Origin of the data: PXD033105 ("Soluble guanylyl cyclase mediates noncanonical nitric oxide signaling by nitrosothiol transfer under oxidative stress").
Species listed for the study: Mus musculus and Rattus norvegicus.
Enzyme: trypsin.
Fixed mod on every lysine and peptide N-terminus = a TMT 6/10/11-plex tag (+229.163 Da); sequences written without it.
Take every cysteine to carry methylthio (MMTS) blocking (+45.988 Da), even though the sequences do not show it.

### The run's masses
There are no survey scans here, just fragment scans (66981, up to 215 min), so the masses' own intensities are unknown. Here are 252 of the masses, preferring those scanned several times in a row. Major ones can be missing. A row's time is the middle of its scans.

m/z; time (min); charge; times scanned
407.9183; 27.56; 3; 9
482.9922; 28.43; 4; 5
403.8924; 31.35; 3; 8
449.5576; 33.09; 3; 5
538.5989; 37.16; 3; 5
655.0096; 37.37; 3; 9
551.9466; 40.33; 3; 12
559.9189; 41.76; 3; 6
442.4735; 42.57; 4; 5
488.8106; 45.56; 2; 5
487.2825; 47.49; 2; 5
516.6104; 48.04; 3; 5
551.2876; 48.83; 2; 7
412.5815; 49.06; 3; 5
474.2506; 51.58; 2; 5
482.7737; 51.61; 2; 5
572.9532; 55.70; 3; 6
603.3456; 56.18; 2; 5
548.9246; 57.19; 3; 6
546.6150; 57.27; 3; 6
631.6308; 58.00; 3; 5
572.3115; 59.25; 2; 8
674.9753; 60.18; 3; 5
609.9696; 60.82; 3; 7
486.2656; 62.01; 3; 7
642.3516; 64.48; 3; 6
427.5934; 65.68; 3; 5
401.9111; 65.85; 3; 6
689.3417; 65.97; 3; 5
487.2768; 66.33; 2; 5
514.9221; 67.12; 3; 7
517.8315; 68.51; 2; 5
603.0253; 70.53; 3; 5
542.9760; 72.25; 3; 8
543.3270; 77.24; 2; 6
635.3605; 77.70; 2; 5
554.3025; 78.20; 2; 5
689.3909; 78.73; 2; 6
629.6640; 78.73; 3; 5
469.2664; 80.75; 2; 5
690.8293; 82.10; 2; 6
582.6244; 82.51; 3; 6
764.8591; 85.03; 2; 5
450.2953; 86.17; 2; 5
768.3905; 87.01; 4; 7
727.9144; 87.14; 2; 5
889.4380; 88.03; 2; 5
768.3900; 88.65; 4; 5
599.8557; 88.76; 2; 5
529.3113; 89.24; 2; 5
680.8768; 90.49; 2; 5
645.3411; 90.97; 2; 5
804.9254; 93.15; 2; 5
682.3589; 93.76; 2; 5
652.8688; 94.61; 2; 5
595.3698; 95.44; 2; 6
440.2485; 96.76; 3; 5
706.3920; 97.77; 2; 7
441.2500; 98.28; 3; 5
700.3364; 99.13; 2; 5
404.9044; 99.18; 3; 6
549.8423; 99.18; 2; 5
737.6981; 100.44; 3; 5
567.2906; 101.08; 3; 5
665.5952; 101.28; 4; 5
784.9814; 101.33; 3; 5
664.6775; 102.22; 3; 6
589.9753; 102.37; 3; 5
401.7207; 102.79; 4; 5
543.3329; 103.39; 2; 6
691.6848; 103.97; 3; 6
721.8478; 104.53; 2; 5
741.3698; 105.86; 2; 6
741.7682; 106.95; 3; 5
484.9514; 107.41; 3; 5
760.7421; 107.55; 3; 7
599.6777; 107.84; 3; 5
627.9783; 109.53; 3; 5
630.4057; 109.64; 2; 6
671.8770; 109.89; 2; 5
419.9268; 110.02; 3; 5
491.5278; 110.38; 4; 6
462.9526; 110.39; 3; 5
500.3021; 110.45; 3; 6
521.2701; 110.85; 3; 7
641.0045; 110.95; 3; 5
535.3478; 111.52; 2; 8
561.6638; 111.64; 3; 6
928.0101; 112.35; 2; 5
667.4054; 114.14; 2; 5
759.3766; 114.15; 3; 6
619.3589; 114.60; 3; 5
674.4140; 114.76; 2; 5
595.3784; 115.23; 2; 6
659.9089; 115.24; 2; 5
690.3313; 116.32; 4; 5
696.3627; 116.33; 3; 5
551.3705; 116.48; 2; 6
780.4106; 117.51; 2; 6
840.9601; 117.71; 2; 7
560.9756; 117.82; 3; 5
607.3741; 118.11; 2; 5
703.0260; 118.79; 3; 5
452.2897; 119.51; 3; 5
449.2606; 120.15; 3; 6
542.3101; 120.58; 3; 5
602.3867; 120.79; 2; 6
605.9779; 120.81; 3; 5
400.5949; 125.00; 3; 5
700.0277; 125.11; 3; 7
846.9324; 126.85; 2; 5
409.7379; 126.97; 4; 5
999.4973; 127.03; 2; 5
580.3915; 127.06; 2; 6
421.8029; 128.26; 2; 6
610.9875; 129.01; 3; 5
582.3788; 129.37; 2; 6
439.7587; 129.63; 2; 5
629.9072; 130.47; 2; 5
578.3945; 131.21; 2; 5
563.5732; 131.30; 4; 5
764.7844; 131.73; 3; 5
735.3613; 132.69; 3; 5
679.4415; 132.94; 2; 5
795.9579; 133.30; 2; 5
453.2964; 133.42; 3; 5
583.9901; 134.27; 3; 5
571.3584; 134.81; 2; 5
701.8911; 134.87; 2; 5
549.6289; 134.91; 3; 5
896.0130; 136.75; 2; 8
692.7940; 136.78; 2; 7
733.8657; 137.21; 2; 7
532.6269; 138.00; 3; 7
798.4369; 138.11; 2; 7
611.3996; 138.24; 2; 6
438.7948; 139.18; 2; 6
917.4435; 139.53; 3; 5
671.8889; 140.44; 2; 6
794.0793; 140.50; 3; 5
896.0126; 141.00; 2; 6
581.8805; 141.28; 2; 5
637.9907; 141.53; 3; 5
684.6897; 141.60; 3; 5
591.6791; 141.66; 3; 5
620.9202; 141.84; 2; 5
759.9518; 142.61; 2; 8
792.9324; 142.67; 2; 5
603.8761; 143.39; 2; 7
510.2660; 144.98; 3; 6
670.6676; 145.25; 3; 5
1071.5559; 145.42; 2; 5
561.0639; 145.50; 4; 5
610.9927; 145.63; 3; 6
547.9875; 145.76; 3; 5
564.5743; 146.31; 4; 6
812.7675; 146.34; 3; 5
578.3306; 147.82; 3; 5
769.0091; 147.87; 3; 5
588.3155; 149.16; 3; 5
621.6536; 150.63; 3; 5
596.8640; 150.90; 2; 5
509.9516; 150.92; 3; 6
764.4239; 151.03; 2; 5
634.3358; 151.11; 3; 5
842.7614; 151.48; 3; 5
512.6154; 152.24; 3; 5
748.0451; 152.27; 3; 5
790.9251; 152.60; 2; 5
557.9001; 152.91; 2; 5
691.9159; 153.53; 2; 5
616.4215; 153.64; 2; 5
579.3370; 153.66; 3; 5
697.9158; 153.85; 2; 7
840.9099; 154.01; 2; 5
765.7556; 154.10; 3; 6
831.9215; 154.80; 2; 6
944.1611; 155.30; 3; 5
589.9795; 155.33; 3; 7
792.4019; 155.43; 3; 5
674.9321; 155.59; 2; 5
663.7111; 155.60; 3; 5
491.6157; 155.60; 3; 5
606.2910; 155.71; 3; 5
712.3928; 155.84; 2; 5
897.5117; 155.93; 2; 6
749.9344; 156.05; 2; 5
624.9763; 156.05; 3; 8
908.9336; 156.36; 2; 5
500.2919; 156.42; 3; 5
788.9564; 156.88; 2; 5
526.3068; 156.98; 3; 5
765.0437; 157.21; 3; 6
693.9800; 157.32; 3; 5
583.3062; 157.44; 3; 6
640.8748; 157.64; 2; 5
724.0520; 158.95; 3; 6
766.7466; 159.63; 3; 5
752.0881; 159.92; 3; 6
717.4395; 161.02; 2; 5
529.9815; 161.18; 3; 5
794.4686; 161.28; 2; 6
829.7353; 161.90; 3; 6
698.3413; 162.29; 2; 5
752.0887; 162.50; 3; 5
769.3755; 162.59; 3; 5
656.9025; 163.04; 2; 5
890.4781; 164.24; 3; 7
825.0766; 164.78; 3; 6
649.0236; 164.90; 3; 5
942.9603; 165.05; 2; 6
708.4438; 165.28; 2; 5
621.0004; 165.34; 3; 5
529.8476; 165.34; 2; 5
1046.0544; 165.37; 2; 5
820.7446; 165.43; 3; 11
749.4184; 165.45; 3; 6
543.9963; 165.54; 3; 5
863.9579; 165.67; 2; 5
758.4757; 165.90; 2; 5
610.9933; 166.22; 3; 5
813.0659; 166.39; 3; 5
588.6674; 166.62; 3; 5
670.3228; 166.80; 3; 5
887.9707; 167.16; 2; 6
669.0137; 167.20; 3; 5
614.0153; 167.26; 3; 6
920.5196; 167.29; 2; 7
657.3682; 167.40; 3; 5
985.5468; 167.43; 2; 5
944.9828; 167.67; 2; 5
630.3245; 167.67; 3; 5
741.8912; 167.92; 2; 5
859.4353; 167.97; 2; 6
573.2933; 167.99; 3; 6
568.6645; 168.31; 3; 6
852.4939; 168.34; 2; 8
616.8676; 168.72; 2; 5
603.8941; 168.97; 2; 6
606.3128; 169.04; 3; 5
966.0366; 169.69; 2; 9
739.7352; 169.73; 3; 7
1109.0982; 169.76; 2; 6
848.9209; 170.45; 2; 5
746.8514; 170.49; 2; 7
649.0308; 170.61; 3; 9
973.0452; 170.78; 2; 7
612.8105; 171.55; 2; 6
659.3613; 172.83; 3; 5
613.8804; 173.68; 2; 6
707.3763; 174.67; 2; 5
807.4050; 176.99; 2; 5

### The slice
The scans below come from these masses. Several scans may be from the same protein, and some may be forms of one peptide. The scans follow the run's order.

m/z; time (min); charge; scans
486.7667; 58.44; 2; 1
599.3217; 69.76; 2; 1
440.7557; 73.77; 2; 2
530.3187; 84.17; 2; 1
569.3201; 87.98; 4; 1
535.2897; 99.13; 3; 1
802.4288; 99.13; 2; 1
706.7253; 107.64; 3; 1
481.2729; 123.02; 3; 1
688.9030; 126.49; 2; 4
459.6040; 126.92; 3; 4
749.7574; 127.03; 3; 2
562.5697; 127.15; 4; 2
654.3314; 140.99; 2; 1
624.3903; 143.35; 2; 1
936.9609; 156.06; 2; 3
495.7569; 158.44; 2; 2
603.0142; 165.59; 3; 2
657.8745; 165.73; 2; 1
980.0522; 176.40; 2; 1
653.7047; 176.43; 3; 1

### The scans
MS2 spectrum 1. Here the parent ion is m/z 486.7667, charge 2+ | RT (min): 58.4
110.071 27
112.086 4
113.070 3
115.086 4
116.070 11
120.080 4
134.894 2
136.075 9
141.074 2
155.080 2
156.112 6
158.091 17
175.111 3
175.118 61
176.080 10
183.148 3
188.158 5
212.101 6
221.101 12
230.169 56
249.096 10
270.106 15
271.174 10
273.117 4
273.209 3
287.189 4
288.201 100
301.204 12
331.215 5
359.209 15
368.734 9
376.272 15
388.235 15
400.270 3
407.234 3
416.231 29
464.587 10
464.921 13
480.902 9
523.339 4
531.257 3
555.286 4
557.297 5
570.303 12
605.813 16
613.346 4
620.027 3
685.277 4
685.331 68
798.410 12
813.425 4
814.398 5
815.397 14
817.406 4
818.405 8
Peak identities: 112.086 -> imm(R-NH3), 155.080 -> internal PG, 158.091 -> y1-NH3, 175.118 -> y1, 230.169 -> whole tag, 270.106 -> internal PGD, 271.174 -> y2-NH3, 287.189 -> b1, 288.201 -> y2, 388.235 -> a2, 416.231 -> b2, 557.297 -> y5, 570.303 -> b4, 685.331 -> b5, 798.410 -> b6
Assignment: GEPGDLR
Match confidence: probable
Lower-ranked matches: none found
Source protein: DnaJ homolog subfamily B member 11 (Dnajb11, Q6TUG0, Rattus norvegicus) (or a close relative)

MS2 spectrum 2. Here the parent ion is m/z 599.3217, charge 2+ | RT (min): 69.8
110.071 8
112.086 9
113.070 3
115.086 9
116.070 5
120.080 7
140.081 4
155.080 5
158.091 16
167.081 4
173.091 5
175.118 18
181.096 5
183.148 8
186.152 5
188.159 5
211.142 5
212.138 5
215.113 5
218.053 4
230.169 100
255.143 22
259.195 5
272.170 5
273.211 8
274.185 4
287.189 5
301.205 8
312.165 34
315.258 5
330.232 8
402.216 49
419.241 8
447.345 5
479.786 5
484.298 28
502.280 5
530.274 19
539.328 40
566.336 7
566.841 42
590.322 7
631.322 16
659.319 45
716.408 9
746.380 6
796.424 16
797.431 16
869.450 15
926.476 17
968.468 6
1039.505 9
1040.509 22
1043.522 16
Peak identities: 112.086 -> imm(R-NH3), 155.080 -> internal GP, 158.091 -> y1-NH3, 175.118 -> y1, 183.148 -> internal PL-CO, 211.142 -> internal PL, 230.169 -> whole tag, 255.143 -> y2-NH3, 259.195 -> a1, 272.170 -> y2, 287.189 -> b1, 312.165 -> y3-NH3, 402.216 -> b2, 502.280 -> a3, 530.274 -> b3, 539.328 -> y5, 590.322 -> p-H2O^2, 631.322 -> a4, 659.319 -> b4, 796.424 -> y7, 797.431 -> y7 isotope, 869.450 -> b6, 926.476 -> b7
Assignment: GDQEPLGPR
Match confidence: secure
Lower-ranked matches: none found
Source protein: BAG family molecular chaperone regulator 1 (Bag1, B0K019, Rattus norvegicus)

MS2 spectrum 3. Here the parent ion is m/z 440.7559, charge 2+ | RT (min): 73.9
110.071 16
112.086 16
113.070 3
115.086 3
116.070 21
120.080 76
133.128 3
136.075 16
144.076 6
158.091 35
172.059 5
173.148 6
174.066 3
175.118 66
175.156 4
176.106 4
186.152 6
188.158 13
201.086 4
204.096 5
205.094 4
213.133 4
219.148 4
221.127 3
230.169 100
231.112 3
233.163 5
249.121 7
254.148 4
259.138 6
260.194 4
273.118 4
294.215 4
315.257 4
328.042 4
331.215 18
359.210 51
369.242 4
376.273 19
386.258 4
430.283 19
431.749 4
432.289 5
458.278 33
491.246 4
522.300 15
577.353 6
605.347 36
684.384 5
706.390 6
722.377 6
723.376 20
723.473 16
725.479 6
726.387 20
Peak identities: -
Assignment: no reliable match

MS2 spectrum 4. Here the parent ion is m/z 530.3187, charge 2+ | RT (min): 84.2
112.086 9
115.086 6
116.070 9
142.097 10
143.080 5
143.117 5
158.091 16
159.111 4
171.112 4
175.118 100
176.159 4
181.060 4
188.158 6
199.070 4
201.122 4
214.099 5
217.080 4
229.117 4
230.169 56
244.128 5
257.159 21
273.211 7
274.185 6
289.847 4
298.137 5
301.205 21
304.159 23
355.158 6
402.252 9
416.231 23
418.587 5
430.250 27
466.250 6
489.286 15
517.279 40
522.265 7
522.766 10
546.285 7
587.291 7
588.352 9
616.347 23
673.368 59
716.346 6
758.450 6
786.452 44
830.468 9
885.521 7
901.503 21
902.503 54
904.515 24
Peak identities: 112.086 -> imm(R-NH3), 143.117 -> internal GI-CO, 158.091 -> y1-NH3, 171.112 -> internal GI, 175.118 -> y1, 199.070 -> internal ES-H2O, 217.080 -> internal ES, 230.169 -> whole tag, 244.128 -> internal SVG, 257.159 -> y2-NH3, 273.211 -> a1, 274.185 -> y2, 301.205 -> b1, 402.252 -> a2, 430.250 -> b2, 489.286 -> a3, 517.279 -> b3, 588.352 -> a4, 616.347 -> b4, 673.368 -> b5, 786.452 -> b6, 885.521 -> b7
Assignment: AESVGIVR
Match confidence: secure
Lower-ranked matches: none found
Source protein: Mixed lineage kinase domain-like protein (Mlkl, Q9D2Y4, Mus musculus)

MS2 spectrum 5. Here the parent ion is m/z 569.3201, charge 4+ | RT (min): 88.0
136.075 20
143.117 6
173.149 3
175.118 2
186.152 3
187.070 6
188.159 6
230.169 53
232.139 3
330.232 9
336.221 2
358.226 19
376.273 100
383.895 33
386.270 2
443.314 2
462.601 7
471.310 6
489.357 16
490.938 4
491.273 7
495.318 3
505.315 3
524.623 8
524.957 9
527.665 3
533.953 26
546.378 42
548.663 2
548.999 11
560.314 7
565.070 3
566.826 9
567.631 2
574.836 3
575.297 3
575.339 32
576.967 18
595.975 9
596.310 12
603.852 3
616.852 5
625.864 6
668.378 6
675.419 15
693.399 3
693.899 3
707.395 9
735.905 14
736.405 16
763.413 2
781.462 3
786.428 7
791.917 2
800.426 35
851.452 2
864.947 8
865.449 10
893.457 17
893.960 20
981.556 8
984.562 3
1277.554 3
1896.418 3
Peak identities: 136.075 -> imm(Y), 187.070 -> internal GE, 230.169 -> whole tag, 376.273 -> y1, 383.895 -> b5^3, 386.270 -> b1, 489.357 -> y2, 490.938 -> b8^3, 533.953 -> b9^3, 546.378 -> y3, 566.826 -> b5-NH3^2, 575.339 -> b5^2, 576.967 -> b10^3, 595.975 -> b11^3, 596.310 -> b11^3 isotope, 616.852 -> b6-H2O^2, 625.864 -> b6^2, 675.419 -> y4, 707.395 -> b7^2, 735.905 -> b8^2, 736.405 -> b8^2 isotope, 791.917 -> b9-NH3^2, 800.426 -> b9^2, 864.947 -> b10^2, 865.449 -> b10^2 isotope, 893.457 -> b11^2, 893.960 -> b11^2 isotope
Assignment: RKQYDTYGEEGLK
Match confidence: secure
Lower-ranked matches: none found
Source protein: DnaJ homolog subfamily B member 11 (Dnajb11, Q6TUG0, Rattus norvegicus)

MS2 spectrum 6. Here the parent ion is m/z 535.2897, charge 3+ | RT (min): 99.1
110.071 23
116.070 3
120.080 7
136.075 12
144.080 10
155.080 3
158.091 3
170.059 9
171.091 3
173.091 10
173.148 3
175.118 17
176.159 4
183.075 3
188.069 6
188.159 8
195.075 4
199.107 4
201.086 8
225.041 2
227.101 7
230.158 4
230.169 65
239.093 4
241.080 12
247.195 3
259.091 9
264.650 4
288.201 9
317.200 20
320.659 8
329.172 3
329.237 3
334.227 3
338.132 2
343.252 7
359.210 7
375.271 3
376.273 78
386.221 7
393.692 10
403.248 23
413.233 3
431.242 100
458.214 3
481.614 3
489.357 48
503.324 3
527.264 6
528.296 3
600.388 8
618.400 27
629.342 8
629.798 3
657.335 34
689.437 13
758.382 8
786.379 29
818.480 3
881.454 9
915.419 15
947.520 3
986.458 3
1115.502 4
Peak identities: 173.091 -> internal EA-CO, 183.075 -> internal EA-H2O, 199.107 -> internal PE-CO, 201.086 -> internal EA, 227.101 -> internal PE, 230.169 -> whole tag, 241.080 -> internal EE-H2O, 259.091 -> internal EE, 317.200 -> b1, 376.273 -> y1, 403.248 -> a2, 413.233 -> b2-H2O, 431.242 -> b2, 489.357 -> y2, 528.296 -> b3, 600.388 -> y3-H2O, 618.400 -> y3, 629.342 -> a4, 657.335 -> b4, 689.437 -> y4, 758.382 -> a5, 786.379 -> b5, 818.480 -> y5, 915.419 -> b6, 947.520 -> y6, 986.458 -> b7, 1115.502 -> b8
Assignment: SNPEEEAELK
Match confidence: secure
Lower-ranked matches: none found
Source protein: BAG family molecular chaperone regulator 1 (Bag1, B0K019, Rattus norvegicus)

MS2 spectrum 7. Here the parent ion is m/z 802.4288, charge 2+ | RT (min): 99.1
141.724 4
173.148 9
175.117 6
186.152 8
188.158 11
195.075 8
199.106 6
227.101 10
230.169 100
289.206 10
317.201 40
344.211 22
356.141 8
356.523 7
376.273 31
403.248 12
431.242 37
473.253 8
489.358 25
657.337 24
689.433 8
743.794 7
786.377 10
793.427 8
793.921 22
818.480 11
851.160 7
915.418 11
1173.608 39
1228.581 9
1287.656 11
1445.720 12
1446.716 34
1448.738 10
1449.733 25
Same neutral mass as scan 6, at another charge and at about the same time. Recurring here: scan 6's b2, b4, b5, b6, y1, y2, y4 and y5.
Peak identities: 199.106 -> internal PE-CO, 227.101 -> internal PE, 230.169 -> whole tag, 289.206 -> a1, 317.201 -> b1, 356.141 -> internal PEE, 376.273 -> y1, 403.248 -> a2, 431.242 -> b2, 489.358 -> y2, 657.337 -> b4, 689.433 -> y4, 786.377 -> b5, 793.427 -> p-H2O^2, 793.921 -> p-NH3^2, 818.480 -> y5, 915.418 -> b6, 1173.608 -> y8, 1228.581 -> b9, 1287.656 -> y9
Assignment: SNPEEEAELK
Match confidence: secure
Lower-ranked matches: none found
Source protein: BAG family molecular chaperone regulator 1 (Bag1, B0K019, Rattus norvegicus)

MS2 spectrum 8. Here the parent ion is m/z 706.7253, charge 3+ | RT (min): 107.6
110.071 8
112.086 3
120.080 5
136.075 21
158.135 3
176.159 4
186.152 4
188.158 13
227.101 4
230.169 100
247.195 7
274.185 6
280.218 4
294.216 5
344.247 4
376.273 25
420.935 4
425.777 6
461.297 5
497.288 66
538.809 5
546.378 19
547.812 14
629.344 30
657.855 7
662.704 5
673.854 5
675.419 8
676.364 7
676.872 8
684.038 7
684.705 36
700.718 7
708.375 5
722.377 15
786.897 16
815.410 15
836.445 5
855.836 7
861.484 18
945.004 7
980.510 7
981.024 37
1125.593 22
Against scan 5, the neutral mass is about 156.10 Da lighter. Recurring here: that scan's y1, y3 and y4. Moved by the same mass, divided by the ion's charge: scan 5's b5^2 to 497.288 (b4^2 here), b6^2 to 547.812 (b5^2 here), b7^2 to 629.344 (b6^2 here), b8^2 to 657.855 (b7^2 here), b9^2 to 722.377 (b8^2 here).
Peak identities: 136.075 -> imm(Y), 230.169 -> whole tag, 294.216 -> b1^2, 376.273 -> y1, 497.288 -> b4^2, 538.809 -> b5-H2O^2, 546.378 -> y3, 547.812 -> b5^2, 629.344 -> b6^2, 657.855 -> b7^2, 675.419 -> y4, 700.718 -> p-H2O^3, 722.377 -> b8^2, 786.897 -> b9^2, 815.410 -> b10^2, 861.484 -> y6, 1125.593 -> y8
Assignment: KQYDTYGEEGLK
Match confidence: secure
Lower-ranked matches: none found
Source protein: DnaJ homolog subfamily B member 11 (Dnajb11, Q6TUG0, Rattus norvegicus)

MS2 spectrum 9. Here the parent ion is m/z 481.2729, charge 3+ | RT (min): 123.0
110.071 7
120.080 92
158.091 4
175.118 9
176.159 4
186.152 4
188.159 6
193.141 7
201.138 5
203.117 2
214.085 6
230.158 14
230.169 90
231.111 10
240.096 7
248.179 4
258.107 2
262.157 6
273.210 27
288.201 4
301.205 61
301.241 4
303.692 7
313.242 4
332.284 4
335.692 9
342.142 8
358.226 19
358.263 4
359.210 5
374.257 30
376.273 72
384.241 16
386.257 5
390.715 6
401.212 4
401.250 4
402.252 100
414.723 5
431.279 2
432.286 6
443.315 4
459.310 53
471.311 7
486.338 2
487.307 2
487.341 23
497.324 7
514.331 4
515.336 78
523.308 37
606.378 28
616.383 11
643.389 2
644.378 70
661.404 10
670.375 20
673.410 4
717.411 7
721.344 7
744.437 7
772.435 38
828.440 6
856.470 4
Peak identities: 120.080 -> imm(F), 230.158 -> y2-CH4SO^2, 230.169 -> whole tag, 240.096 -> internal EQ-H2O, 258.107 -> internal EQ, 262.157 -> y2^2, 273.210 -> a1, 301.205 -> b1, 303.692 -> y3-CH4SO^2, 335.692 -> y3^2, 358.263 -> y1-H2O, 374.257 -> a2, 376.273 -> y1, 384.241 -> b2-H2O, 402.252 -> b2, 459.310 -> y2-CH4SO, 487.341 -> a3, 497.324 -> b3-H2O, 515.336 -> b3, 523.308 -> y2, 606.378 -> y3-CH4SO, 616.383 -> a4, 644.378 -> b4, 670.375 -> y3, 744.437 -> a5, 772.435 -> b5
Assignment: ATIEQFM(ox)K
Match confidence: secure
Lower-ranked matches: none found
Source protein: BAG family molecular chaperone regulator 1 (Bag1, B0K019, Rattus norvegicus)

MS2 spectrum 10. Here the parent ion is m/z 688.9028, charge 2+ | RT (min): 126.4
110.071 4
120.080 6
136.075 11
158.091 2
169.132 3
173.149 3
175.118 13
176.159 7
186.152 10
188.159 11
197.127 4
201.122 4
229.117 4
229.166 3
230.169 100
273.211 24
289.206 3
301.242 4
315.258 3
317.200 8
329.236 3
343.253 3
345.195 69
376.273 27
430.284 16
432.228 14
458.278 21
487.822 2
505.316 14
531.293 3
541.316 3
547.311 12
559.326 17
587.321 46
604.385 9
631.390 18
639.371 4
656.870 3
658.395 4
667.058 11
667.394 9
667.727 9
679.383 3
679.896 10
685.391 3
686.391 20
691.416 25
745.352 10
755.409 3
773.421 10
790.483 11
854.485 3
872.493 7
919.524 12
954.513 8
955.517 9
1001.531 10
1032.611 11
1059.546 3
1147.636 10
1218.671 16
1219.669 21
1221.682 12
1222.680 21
Peak identities: 201.122 -> internal EV-CO, 229.117 -> internal EV, 230.169 -> whole tag, 317.200 -> a1, 345.195 -> b1, 376.273 -> y1, 430.284 -> a2, 458.278 -> b2, 505.316 -> y2, 559.326 -> a3, 587.321 -> b3, 604.385 -> y3, 658.395 -> a4, 679.896 -> p-H2O^2, 686.391 -> b4, 691.416 -> y4, 755.409 -> b5-H2O, 773.421 -> b5, 790.483 -> y5, 854.485 -> b6-H2O, 872.493 -> b6, 919.524 -> y6, 1001.531 -> b7, 1032.611 -> y7
Assignment: DLEVSVEK
Match confidence: secure
Lower-ranked matches: none found
Source protein: BAG family molecular chaperone regulator 1 (Bag1, B0K019, Rattus norvegicus)

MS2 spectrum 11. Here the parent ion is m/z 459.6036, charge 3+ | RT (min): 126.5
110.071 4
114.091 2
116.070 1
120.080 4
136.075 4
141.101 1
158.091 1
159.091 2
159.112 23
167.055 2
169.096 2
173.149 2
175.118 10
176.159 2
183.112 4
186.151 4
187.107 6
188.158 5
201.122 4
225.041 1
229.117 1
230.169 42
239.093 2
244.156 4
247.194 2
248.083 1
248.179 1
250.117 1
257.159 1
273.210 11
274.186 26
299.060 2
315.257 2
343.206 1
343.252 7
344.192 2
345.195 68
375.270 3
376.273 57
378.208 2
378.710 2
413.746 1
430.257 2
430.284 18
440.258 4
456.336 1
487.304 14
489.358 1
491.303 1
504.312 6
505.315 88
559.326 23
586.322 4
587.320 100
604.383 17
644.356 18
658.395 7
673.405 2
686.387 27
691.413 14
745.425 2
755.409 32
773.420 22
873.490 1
The same neutral mass as scan 10, in a different charge state and at about the same time. Shared peaks include scan 10's b1, b3, b4, b5, y1, y2, y3 and y4.
Peak identities: 159.112 -> internal VS-CO, 169.096 -> internal VS-H2O, 187.107 -> internal VS, 201.122 -> internal EV-CO, 229.117 -> internal EV, 230.169 -> whole tag, 244.156 -> y2-H2O^2, 345.195 -> b1, 376.273 -> y1, 430.284 -> a2, 487.304 -> y2-H2O, 505.315 -> y2, 559.326 -> a3, 587.320 -> b3, 604.383 -> y3, 658.395 -> a4, 673.405 -> y4-H2O, 686.387 -> b4, 691.413 -> y4, 745.425 -> a5, 755.409 -> b5-H2O, 773.420 -> b5
Assignment: DLEVSVEK
Match confidence: secure
Lower-ranked matches: none found
Source protein: BAG family molecular chaperone regulator 1 (Bag1, B0K019, Rattus norvegicus)

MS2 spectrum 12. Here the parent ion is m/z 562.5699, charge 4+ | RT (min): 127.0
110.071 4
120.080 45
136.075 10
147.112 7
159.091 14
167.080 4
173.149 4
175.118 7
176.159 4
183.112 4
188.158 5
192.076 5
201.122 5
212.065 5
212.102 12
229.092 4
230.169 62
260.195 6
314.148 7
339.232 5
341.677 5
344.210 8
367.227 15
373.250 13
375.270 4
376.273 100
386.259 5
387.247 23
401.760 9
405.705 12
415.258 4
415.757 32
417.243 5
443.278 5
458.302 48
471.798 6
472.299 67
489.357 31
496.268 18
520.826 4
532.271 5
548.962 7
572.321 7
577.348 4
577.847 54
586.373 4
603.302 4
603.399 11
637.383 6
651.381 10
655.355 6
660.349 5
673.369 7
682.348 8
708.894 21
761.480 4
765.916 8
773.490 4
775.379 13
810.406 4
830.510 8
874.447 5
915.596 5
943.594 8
Peak identities: 120.080 -> imm(F), 212.102 -> internal PN, 229.092 -> internal NN, 230.169 -> whole tag, 376.273 -> y1, 387.247 -> b3^2, 415.757 -> b4^2, 472.299 -> b5^2, 489.357 -> y2, 520.826 -> b6^2, 577.847 -> b7^2, 586.373 -> y3-NH3, 603.399 -> y3, 651.381 -> b8^2, 708.894 -> b9^2, 765.916 -> b10^2, 773.490 -> b3, 830.510 -> b4, 915.596 -> a5, 943.594 -> b5
Assignment: KGEGLPNFDNNNIK
Match confidence: secure
Lower-ranked matches: none found
Source protein: DnaJ homolog subfamily B member 11 (Dnajb11, Q6TUG0, Rattus norvegicus)
Further peaks fit a co-eluting peptide: NVETMNYADIER [z=3] - 175.118 -> y1, 417.243 -> y3, 443.278 -> b2, 532.271 -> y4, 572.321 -> b3, 603.302 -> y5, 673.369 -> b4

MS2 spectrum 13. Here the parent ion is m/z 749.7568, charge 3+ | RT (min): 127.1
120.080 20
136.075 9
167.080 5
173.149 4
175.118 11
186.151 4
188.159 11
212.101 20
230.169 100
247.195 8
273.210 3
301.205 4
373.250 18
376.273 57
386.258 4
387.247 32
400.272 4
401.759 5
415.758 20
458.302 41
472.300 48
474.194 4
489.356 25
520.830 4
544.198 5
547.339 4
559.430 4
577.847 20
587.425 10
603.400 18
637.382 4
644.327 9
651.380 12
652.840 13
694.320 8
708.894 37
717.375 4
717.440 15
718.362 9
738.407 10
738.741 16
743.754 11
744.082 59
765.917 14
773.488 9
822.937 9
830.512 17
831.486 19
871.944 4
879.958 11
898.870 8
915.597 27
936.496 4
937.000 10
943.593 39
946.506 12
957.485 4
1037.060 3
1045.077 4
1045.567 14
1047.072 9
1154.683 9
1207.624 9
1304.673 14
Same neutral mass as scan 12, in a different charge state and at about the same time. Shared peaks include scan 12's b6^2, b7^2, b8^2, b9^2, b10^2, y1, y2 and y3.
Peak identities: 120.080 -> imm(F), 212.101 -> internal PN, 230.169 -> whole tag, 376.273 -> y1, 387.247 -> b3^2, 415.758 -> b4^2, 472.300 -> b5^2, 474.194 -> internal PNFD, 489.356 -> y2, 520.830 -> b6^2, 559.430 -> a1, 577.847 -> b7^2, 587.425 -> b1, 603.400 -> y3, 644.327 -> y9-NH3^2, 651.380 -> b8^2, 652.840 -> y9^2, 708.894 -> b9^2, 717.440 -> y4, 743.754 -> p-H2O^3, 744.082 -> p-NH3^3, 765.917 -> b10^2, 773.488 -> b3, 822.937 -> b11^2, 830.512 -> b4, 831.486 -> y5, 879.958 -> b12^2, 915.597 -> a5, 936.496 -> b13^2, 943.593 -> b5, 946.506 -> y6, 1154.683 -> b7, 1207.624 -> y8, 1304.673 -> y9
Assignment: KGEGLPNFDNNNIK
Match confidence: secure
Lower-ranked matches: none found
Source protein: DnaJ homolog subfamily B member 11 (Dnajb11, Q6TUG0, Rattus norvegicus)

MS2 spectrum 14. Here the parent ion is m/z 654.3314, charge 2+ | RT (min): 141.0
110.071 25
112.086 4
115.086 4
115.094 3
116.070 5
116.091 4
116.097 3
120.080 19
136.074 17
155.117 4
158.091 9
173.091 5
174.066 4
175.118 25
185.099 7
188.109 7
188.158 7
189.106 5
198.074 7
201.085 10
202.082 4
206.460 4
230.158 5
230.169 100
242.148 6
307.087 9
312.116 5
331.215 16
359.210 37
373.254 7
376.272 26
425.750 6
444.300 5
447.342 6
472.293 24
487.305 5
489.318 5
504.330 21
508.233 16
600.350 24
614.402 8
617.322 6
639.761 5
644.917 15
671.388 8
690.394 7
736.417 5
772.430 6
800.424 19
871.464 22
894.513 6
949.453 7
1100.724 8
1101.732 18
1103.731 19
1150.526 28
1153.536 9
Peak identities: 112.086 -> imm(R-NH3), 158.091 -> y1-NH3, 175.118 -> y1, 230.169 -> whole tag, 307.087 -> y2-NH3, 331.215 -> a1, 359.210 -> b1, 444.300 -> a2, 472.293 -> b2, 508.233 -> y4, 600.350 -> b3, 671.388 -> b4, 772.430 -> a5, 800.424 -> b5, 871.464 -> b6, 949.453 -> y8
Assignment: ELQAEALCR
Match confidence: secure
Lower-ranked matches: none found
Source protein: BAG family molecular chaperone regulator 1 (Bag1, B0K019, Rattus norvegicus)

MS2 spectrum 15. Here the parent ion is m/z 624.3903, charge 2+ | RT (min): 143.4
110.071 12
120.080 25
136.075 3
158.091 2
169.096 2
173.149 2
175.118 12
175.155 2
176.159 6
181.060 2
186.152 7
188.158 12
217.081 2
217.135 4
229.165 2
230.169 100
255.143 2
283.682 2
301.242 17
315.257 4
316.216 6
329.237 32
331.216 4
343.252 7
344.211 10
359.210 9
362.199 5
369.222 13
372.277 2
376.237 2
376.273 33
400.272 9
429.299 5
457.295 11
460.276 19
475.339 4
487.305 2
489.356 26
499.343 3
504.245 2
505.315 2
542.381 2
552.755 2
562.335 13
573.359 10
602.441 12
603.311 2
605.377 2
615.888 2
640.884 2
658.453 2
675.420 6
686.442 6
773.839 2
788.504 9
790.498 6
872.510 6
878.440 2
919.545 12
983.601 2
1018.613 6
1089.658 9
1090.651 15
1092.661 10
Peak identities: 230.169 -> whole tag, 301.242 -> a1, 329.237 -> b1, 376.273 -> y1, 460.276 -> b2, 487.305 -> y2-H2O, 505.315 -> y2, 562.335 -> y3, 573.359 -> b3, 658.453 -> a4, 675.420 -> y4, 686.442 -> b4, 788.504 -> y5, 872.510 -> b6, 919.545 -> y6
Assignment: VMLIGEK
Match confidence: secure
Lower-ranked matches: none found
Source protein: BAG family molecular chaperone regulator 1 (Bag1, B0K019, Rattus norvegicus)

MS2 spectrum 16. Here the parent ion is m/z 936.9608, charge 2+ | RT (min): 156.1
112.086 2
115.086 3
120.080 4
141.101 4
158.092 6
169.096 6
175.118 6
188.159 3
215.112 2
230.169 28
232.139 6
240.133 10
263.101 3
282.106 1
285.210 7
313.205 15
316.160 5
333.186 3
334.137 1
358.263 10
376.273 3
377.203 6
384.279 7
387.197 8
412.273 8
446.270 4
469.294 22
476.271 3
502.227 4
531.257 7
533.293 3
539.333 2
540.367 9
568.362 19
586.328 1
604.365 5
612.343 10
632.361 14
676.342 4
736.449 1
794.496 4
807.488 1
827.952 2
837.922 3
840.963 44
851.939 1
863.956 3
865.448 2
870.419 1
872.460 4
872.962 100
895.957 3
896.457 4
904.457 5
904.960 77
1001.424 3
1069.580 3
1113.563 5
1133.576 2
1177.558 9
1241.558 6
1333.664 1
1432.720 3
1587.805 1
Peak identities: -
Assignment: unassigned

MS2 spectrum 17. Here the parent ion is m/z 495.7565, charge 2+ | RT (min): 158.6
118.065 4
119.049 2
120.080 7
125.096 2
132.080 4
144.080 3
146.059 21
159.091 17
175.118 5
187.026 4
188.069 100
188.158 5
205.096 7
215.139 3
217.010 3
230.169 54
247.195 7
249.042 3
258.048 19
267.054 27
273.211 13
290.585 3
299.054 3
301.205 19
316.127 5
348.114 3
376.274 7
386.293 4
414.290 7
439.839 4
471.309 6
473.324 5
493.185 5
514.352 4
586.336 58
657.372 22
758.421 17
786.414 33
Peak identities: 159.091 -> imm(W), 205.096 -> y1, 230.169 -> whole tag, 273.211 -> a1, 301.205 -> b1, 316.127 -> y2-H2O, 386.293 -> a2, 414.290 -> b2, 471.309 -> b3, 586.336 -> b4, 657.372 -> b5, 758.421 -> a6, 786.414 -> b6
Assignment: AIGDAEW
Match confidence: secure
Lower-ranked matches: none found
Source protein: Transcription initiation factor IIA subunit 1 (Gtf2a1, O08949, Rattus norvegicus)

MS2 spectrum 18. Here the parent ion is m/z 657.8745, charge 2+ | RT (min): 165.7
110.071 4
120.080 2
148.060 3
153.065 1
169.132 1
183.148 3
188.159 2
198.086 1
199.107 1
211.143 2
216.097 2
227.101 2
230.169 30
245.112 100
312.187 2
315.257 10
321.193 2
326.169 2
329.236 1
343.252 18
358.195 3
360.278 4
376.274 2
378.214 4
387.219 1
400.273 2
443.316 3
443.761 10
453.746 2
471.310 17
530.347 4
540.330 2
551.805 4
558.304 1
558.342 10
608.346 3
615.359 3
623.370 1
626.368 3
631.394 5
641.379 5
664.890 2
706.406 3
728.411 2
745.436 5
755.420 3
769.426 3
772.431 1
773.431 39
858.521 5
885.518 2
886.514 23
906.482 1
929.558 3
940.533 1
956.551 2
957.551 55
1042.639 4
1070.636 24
Peak identities: 148.060 -> y1, 183.148 -> internal LP-CO, 198.086 -> internal QS-H2O, 211.143 -> internal LP, 216.097 -> internal QS, 227.101 -> y2-H2O, 230.169 -> whole tag, 245.112 -> y2, 315.257 -> a1, 343.252 -> b1, 358.195 -> y3, 443.316 -> a2, 471.310 -> b2, 530.347 -> a3, 540.330 -> b3-H2O, 558.342 -> b3, 641.379 -> b4-H2O, 745.436 -> a5, 755.420 -> b5-H2O, 773.431 -> b5, 858.521 -> a6, 886.514 -> b6, 929.558 -> a7, 940.533 -> b7-NH3, 957.551 -> b7, 1042.639 -> a8, 1070.636 -> b8
Assignment: LQSTNLALPE
Match confidence: secure
Lower-ranked matches: none found
Source protein: BAG family molecular chaperone regulator 1 (Bag1, B0K019, Rattus norvegicus)

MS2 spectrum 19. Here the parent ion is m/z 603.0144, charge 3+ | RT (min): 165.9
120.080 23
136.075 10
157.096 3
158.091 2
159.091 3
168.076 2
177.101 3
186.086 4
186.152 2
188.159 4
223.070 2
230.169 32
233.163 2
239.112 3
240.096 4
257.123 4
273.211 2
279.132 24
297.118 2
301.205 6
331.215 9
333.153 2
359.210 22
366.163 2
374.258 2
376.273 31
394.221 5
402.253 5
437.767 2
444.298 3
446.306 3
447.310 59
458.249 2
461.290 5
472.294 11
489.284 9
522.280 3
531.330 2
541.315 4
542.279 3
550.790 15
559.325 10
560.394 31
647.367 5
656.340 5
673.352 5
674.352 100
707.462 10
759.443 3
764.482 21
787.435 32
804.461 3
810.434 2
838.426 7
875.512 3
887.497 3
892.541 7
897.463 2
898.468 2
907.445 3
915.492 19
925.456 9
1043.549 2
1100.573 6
Peak identities: 120.080 -> imm(F), 158.091 -> internal QG-CO, 186.086 -> internal QG, 230.169 -> whole tag, 257.123 -> internal QQ, 331.215 -> a1, 333.153 -> internal QGF, 359.210 -> b1, 376.273 -> y1, 444.298 -> a2, 447.310 -> y2, 472.294 -> b2, 531.330 -> a3, 541.315 -> b3-H2O, 559.325 -> b3, 560.394 -> y3, 656.340 -> b4-H2O, 674.352 -> b4, 707.462 -> y4, 759.443 -> a5, 764.482 -> y5, 787.435 -> b5, 875.512 -> y6-NH3, 887.497 -> a6, 892.541 -> y6, 898.468 -> b6-NH3, 915.492 -> b6, 1043.549 -> b7, 1100.573 -> b8
Assignment: ELSDIQQGFLAK
Match confidence: secure
Lower-ranked matches: none found
Source protein: BAG family molecular chaperone regulator 1 (Bag1, B0K019, Rattus norvegicus)

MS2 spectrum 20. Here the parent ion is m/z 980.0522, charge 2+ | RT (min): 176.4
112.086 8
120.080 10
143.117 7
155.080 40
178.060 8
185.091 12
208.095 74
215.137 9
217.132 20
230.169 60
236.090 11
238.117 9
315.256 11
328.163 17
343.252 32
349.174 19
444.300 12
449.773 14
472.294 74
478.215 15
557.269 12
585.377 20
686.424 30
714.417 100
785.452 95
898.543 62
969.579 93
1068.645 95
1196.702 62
Peak identities: 120.080 -> imm(F), 155.080 -> internal GP, 230.169 -> whole tag, 315.256 -> a1, 343.252 -> b1, 444.300 -> a2, 472.294 -> b2, 585.377 -> b3, 686.424 -> a4, 714.417 -> b4, 785.452 -> b5, 898.543 -> b6, 969.579 -> b7, 1068.645 -> b8, 1196.702 -> b9
Assignment: IEIEAIAVQGPFTTAGL
Match confidence: secure
Lower-ranked matches: none found
Source protein: 2-iminobutanoate/2-iminopropanoate deaminase (Rida, P52759, Rattus norvegicus)

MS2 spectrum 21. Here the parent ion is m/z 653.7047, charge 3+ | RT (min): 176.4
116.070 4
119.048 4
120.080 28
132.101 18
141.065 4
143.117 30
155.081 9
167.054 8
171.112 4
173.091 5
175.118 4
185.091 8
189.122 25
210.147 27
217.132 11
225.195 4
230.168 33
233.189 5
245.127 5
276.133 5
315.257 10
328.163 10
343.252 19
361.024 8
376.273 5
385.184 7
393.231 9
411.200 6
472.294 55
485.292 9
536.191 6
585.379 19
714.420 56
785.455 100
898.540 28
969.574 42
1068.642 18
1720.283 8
The same neutral mass as scan 20, in a different charge state and at about the same time. The peaks in common include that scan's b1, b2, b3, b4, b5, b6, b7 and b8.
Peak identities: 120.080 -> imm(F), 132.101 -> y1, 155.081 -> internal GP, 171.112 -> y2-H2O, 173.091 -> internal TA, 189.122 -> y2, 217.132 -> internal PF-CO, 230.168 -> whole tag, 245.127 -> internal PF, 315.257 -> a1, 343.252 -> b1, 472.294 -> b2, 585.379 -> b3, 714.420 -> b4, 785.455 -> b5, 898.540 -> b6, 969.574 -> b7, 1068.642 -> b8
Assignment: IEIEAIAVQGPFTTAGL
Match confidence: secure
Lower-ranked matches: none found
Source protein: 2-iminobutanoate/2-iminopropanoate deaminase (Rida, P52759, Rattus norvegicus)

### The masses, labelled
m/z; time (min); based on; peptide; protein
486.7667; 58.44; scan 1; GEPGDLR; Dnajb11 (or a close relative)
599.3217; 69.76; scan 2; GDQEPLGPR; Bag1
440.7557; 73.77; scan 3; not assigned; -
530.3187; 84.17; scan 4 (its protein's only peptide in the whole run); AESVGIVR; Mlkl (rests on one peptide)
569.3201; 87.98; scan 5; RKQYDTYGEEGLK; Dnajb11
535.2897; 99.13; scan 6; SNPEEEAELK; Bag1
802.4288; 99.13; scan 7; SNPEEEAELK; Bag1
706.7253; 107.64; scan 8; KQYDTYGEEGLK; Dnajb11
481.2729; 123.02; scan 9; ATIEQFM(ox)K; Bag1
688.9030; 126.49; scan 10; DLEVSVEK; Bag1
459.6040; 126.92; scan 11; DLEVSVEK; Bag1
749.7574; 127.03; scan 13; KGEGLPNFDNNNIK; Dnajb11
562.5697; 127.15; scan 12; KGEGLPNFDNNNIK; Dnajb11
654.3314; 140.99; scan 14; ELQAEALCR; Bag1
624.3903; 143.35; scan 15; VMLIGEK; Bag1
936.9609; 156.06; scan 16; not assigned; -
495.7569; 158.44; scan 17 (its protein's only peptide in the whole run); AIGDAEW; Gtf2a1 (rests on one peptide)
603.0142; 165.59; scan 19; ELSDIQQGFLAK; Bag1
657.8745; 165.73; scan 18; LQSTNLALPE; Bag1
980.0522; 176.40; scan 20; IEIEAIAVQGPFTTAGL; Rida
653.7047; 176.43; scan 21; IEIEAIAVQGPFTTAGL; Rida

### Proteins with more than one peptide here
- Scans 1, 5, 8, 12 and 13: 4 peptides of DnaJ homolog subfamily B member 11 (Dnajb11, Q6TUG0, Rattus norvegicus). These scans cover residues 83-95, 234-240 and 302-315 of its 358 residues. 1 of the peptides could also come from a close relative.
- Scans 2, 6, 7, 9, 10, 11, 14, 15, 18 and 19: 8 peptides of BAG family molecular chaperone regulator 1 (Bag1, B0K019, Rattus norvegicus). These scans cover residues 12-20, 228-244, 248-255, 266-286, 293-300 and 349-358 of its 358 residues.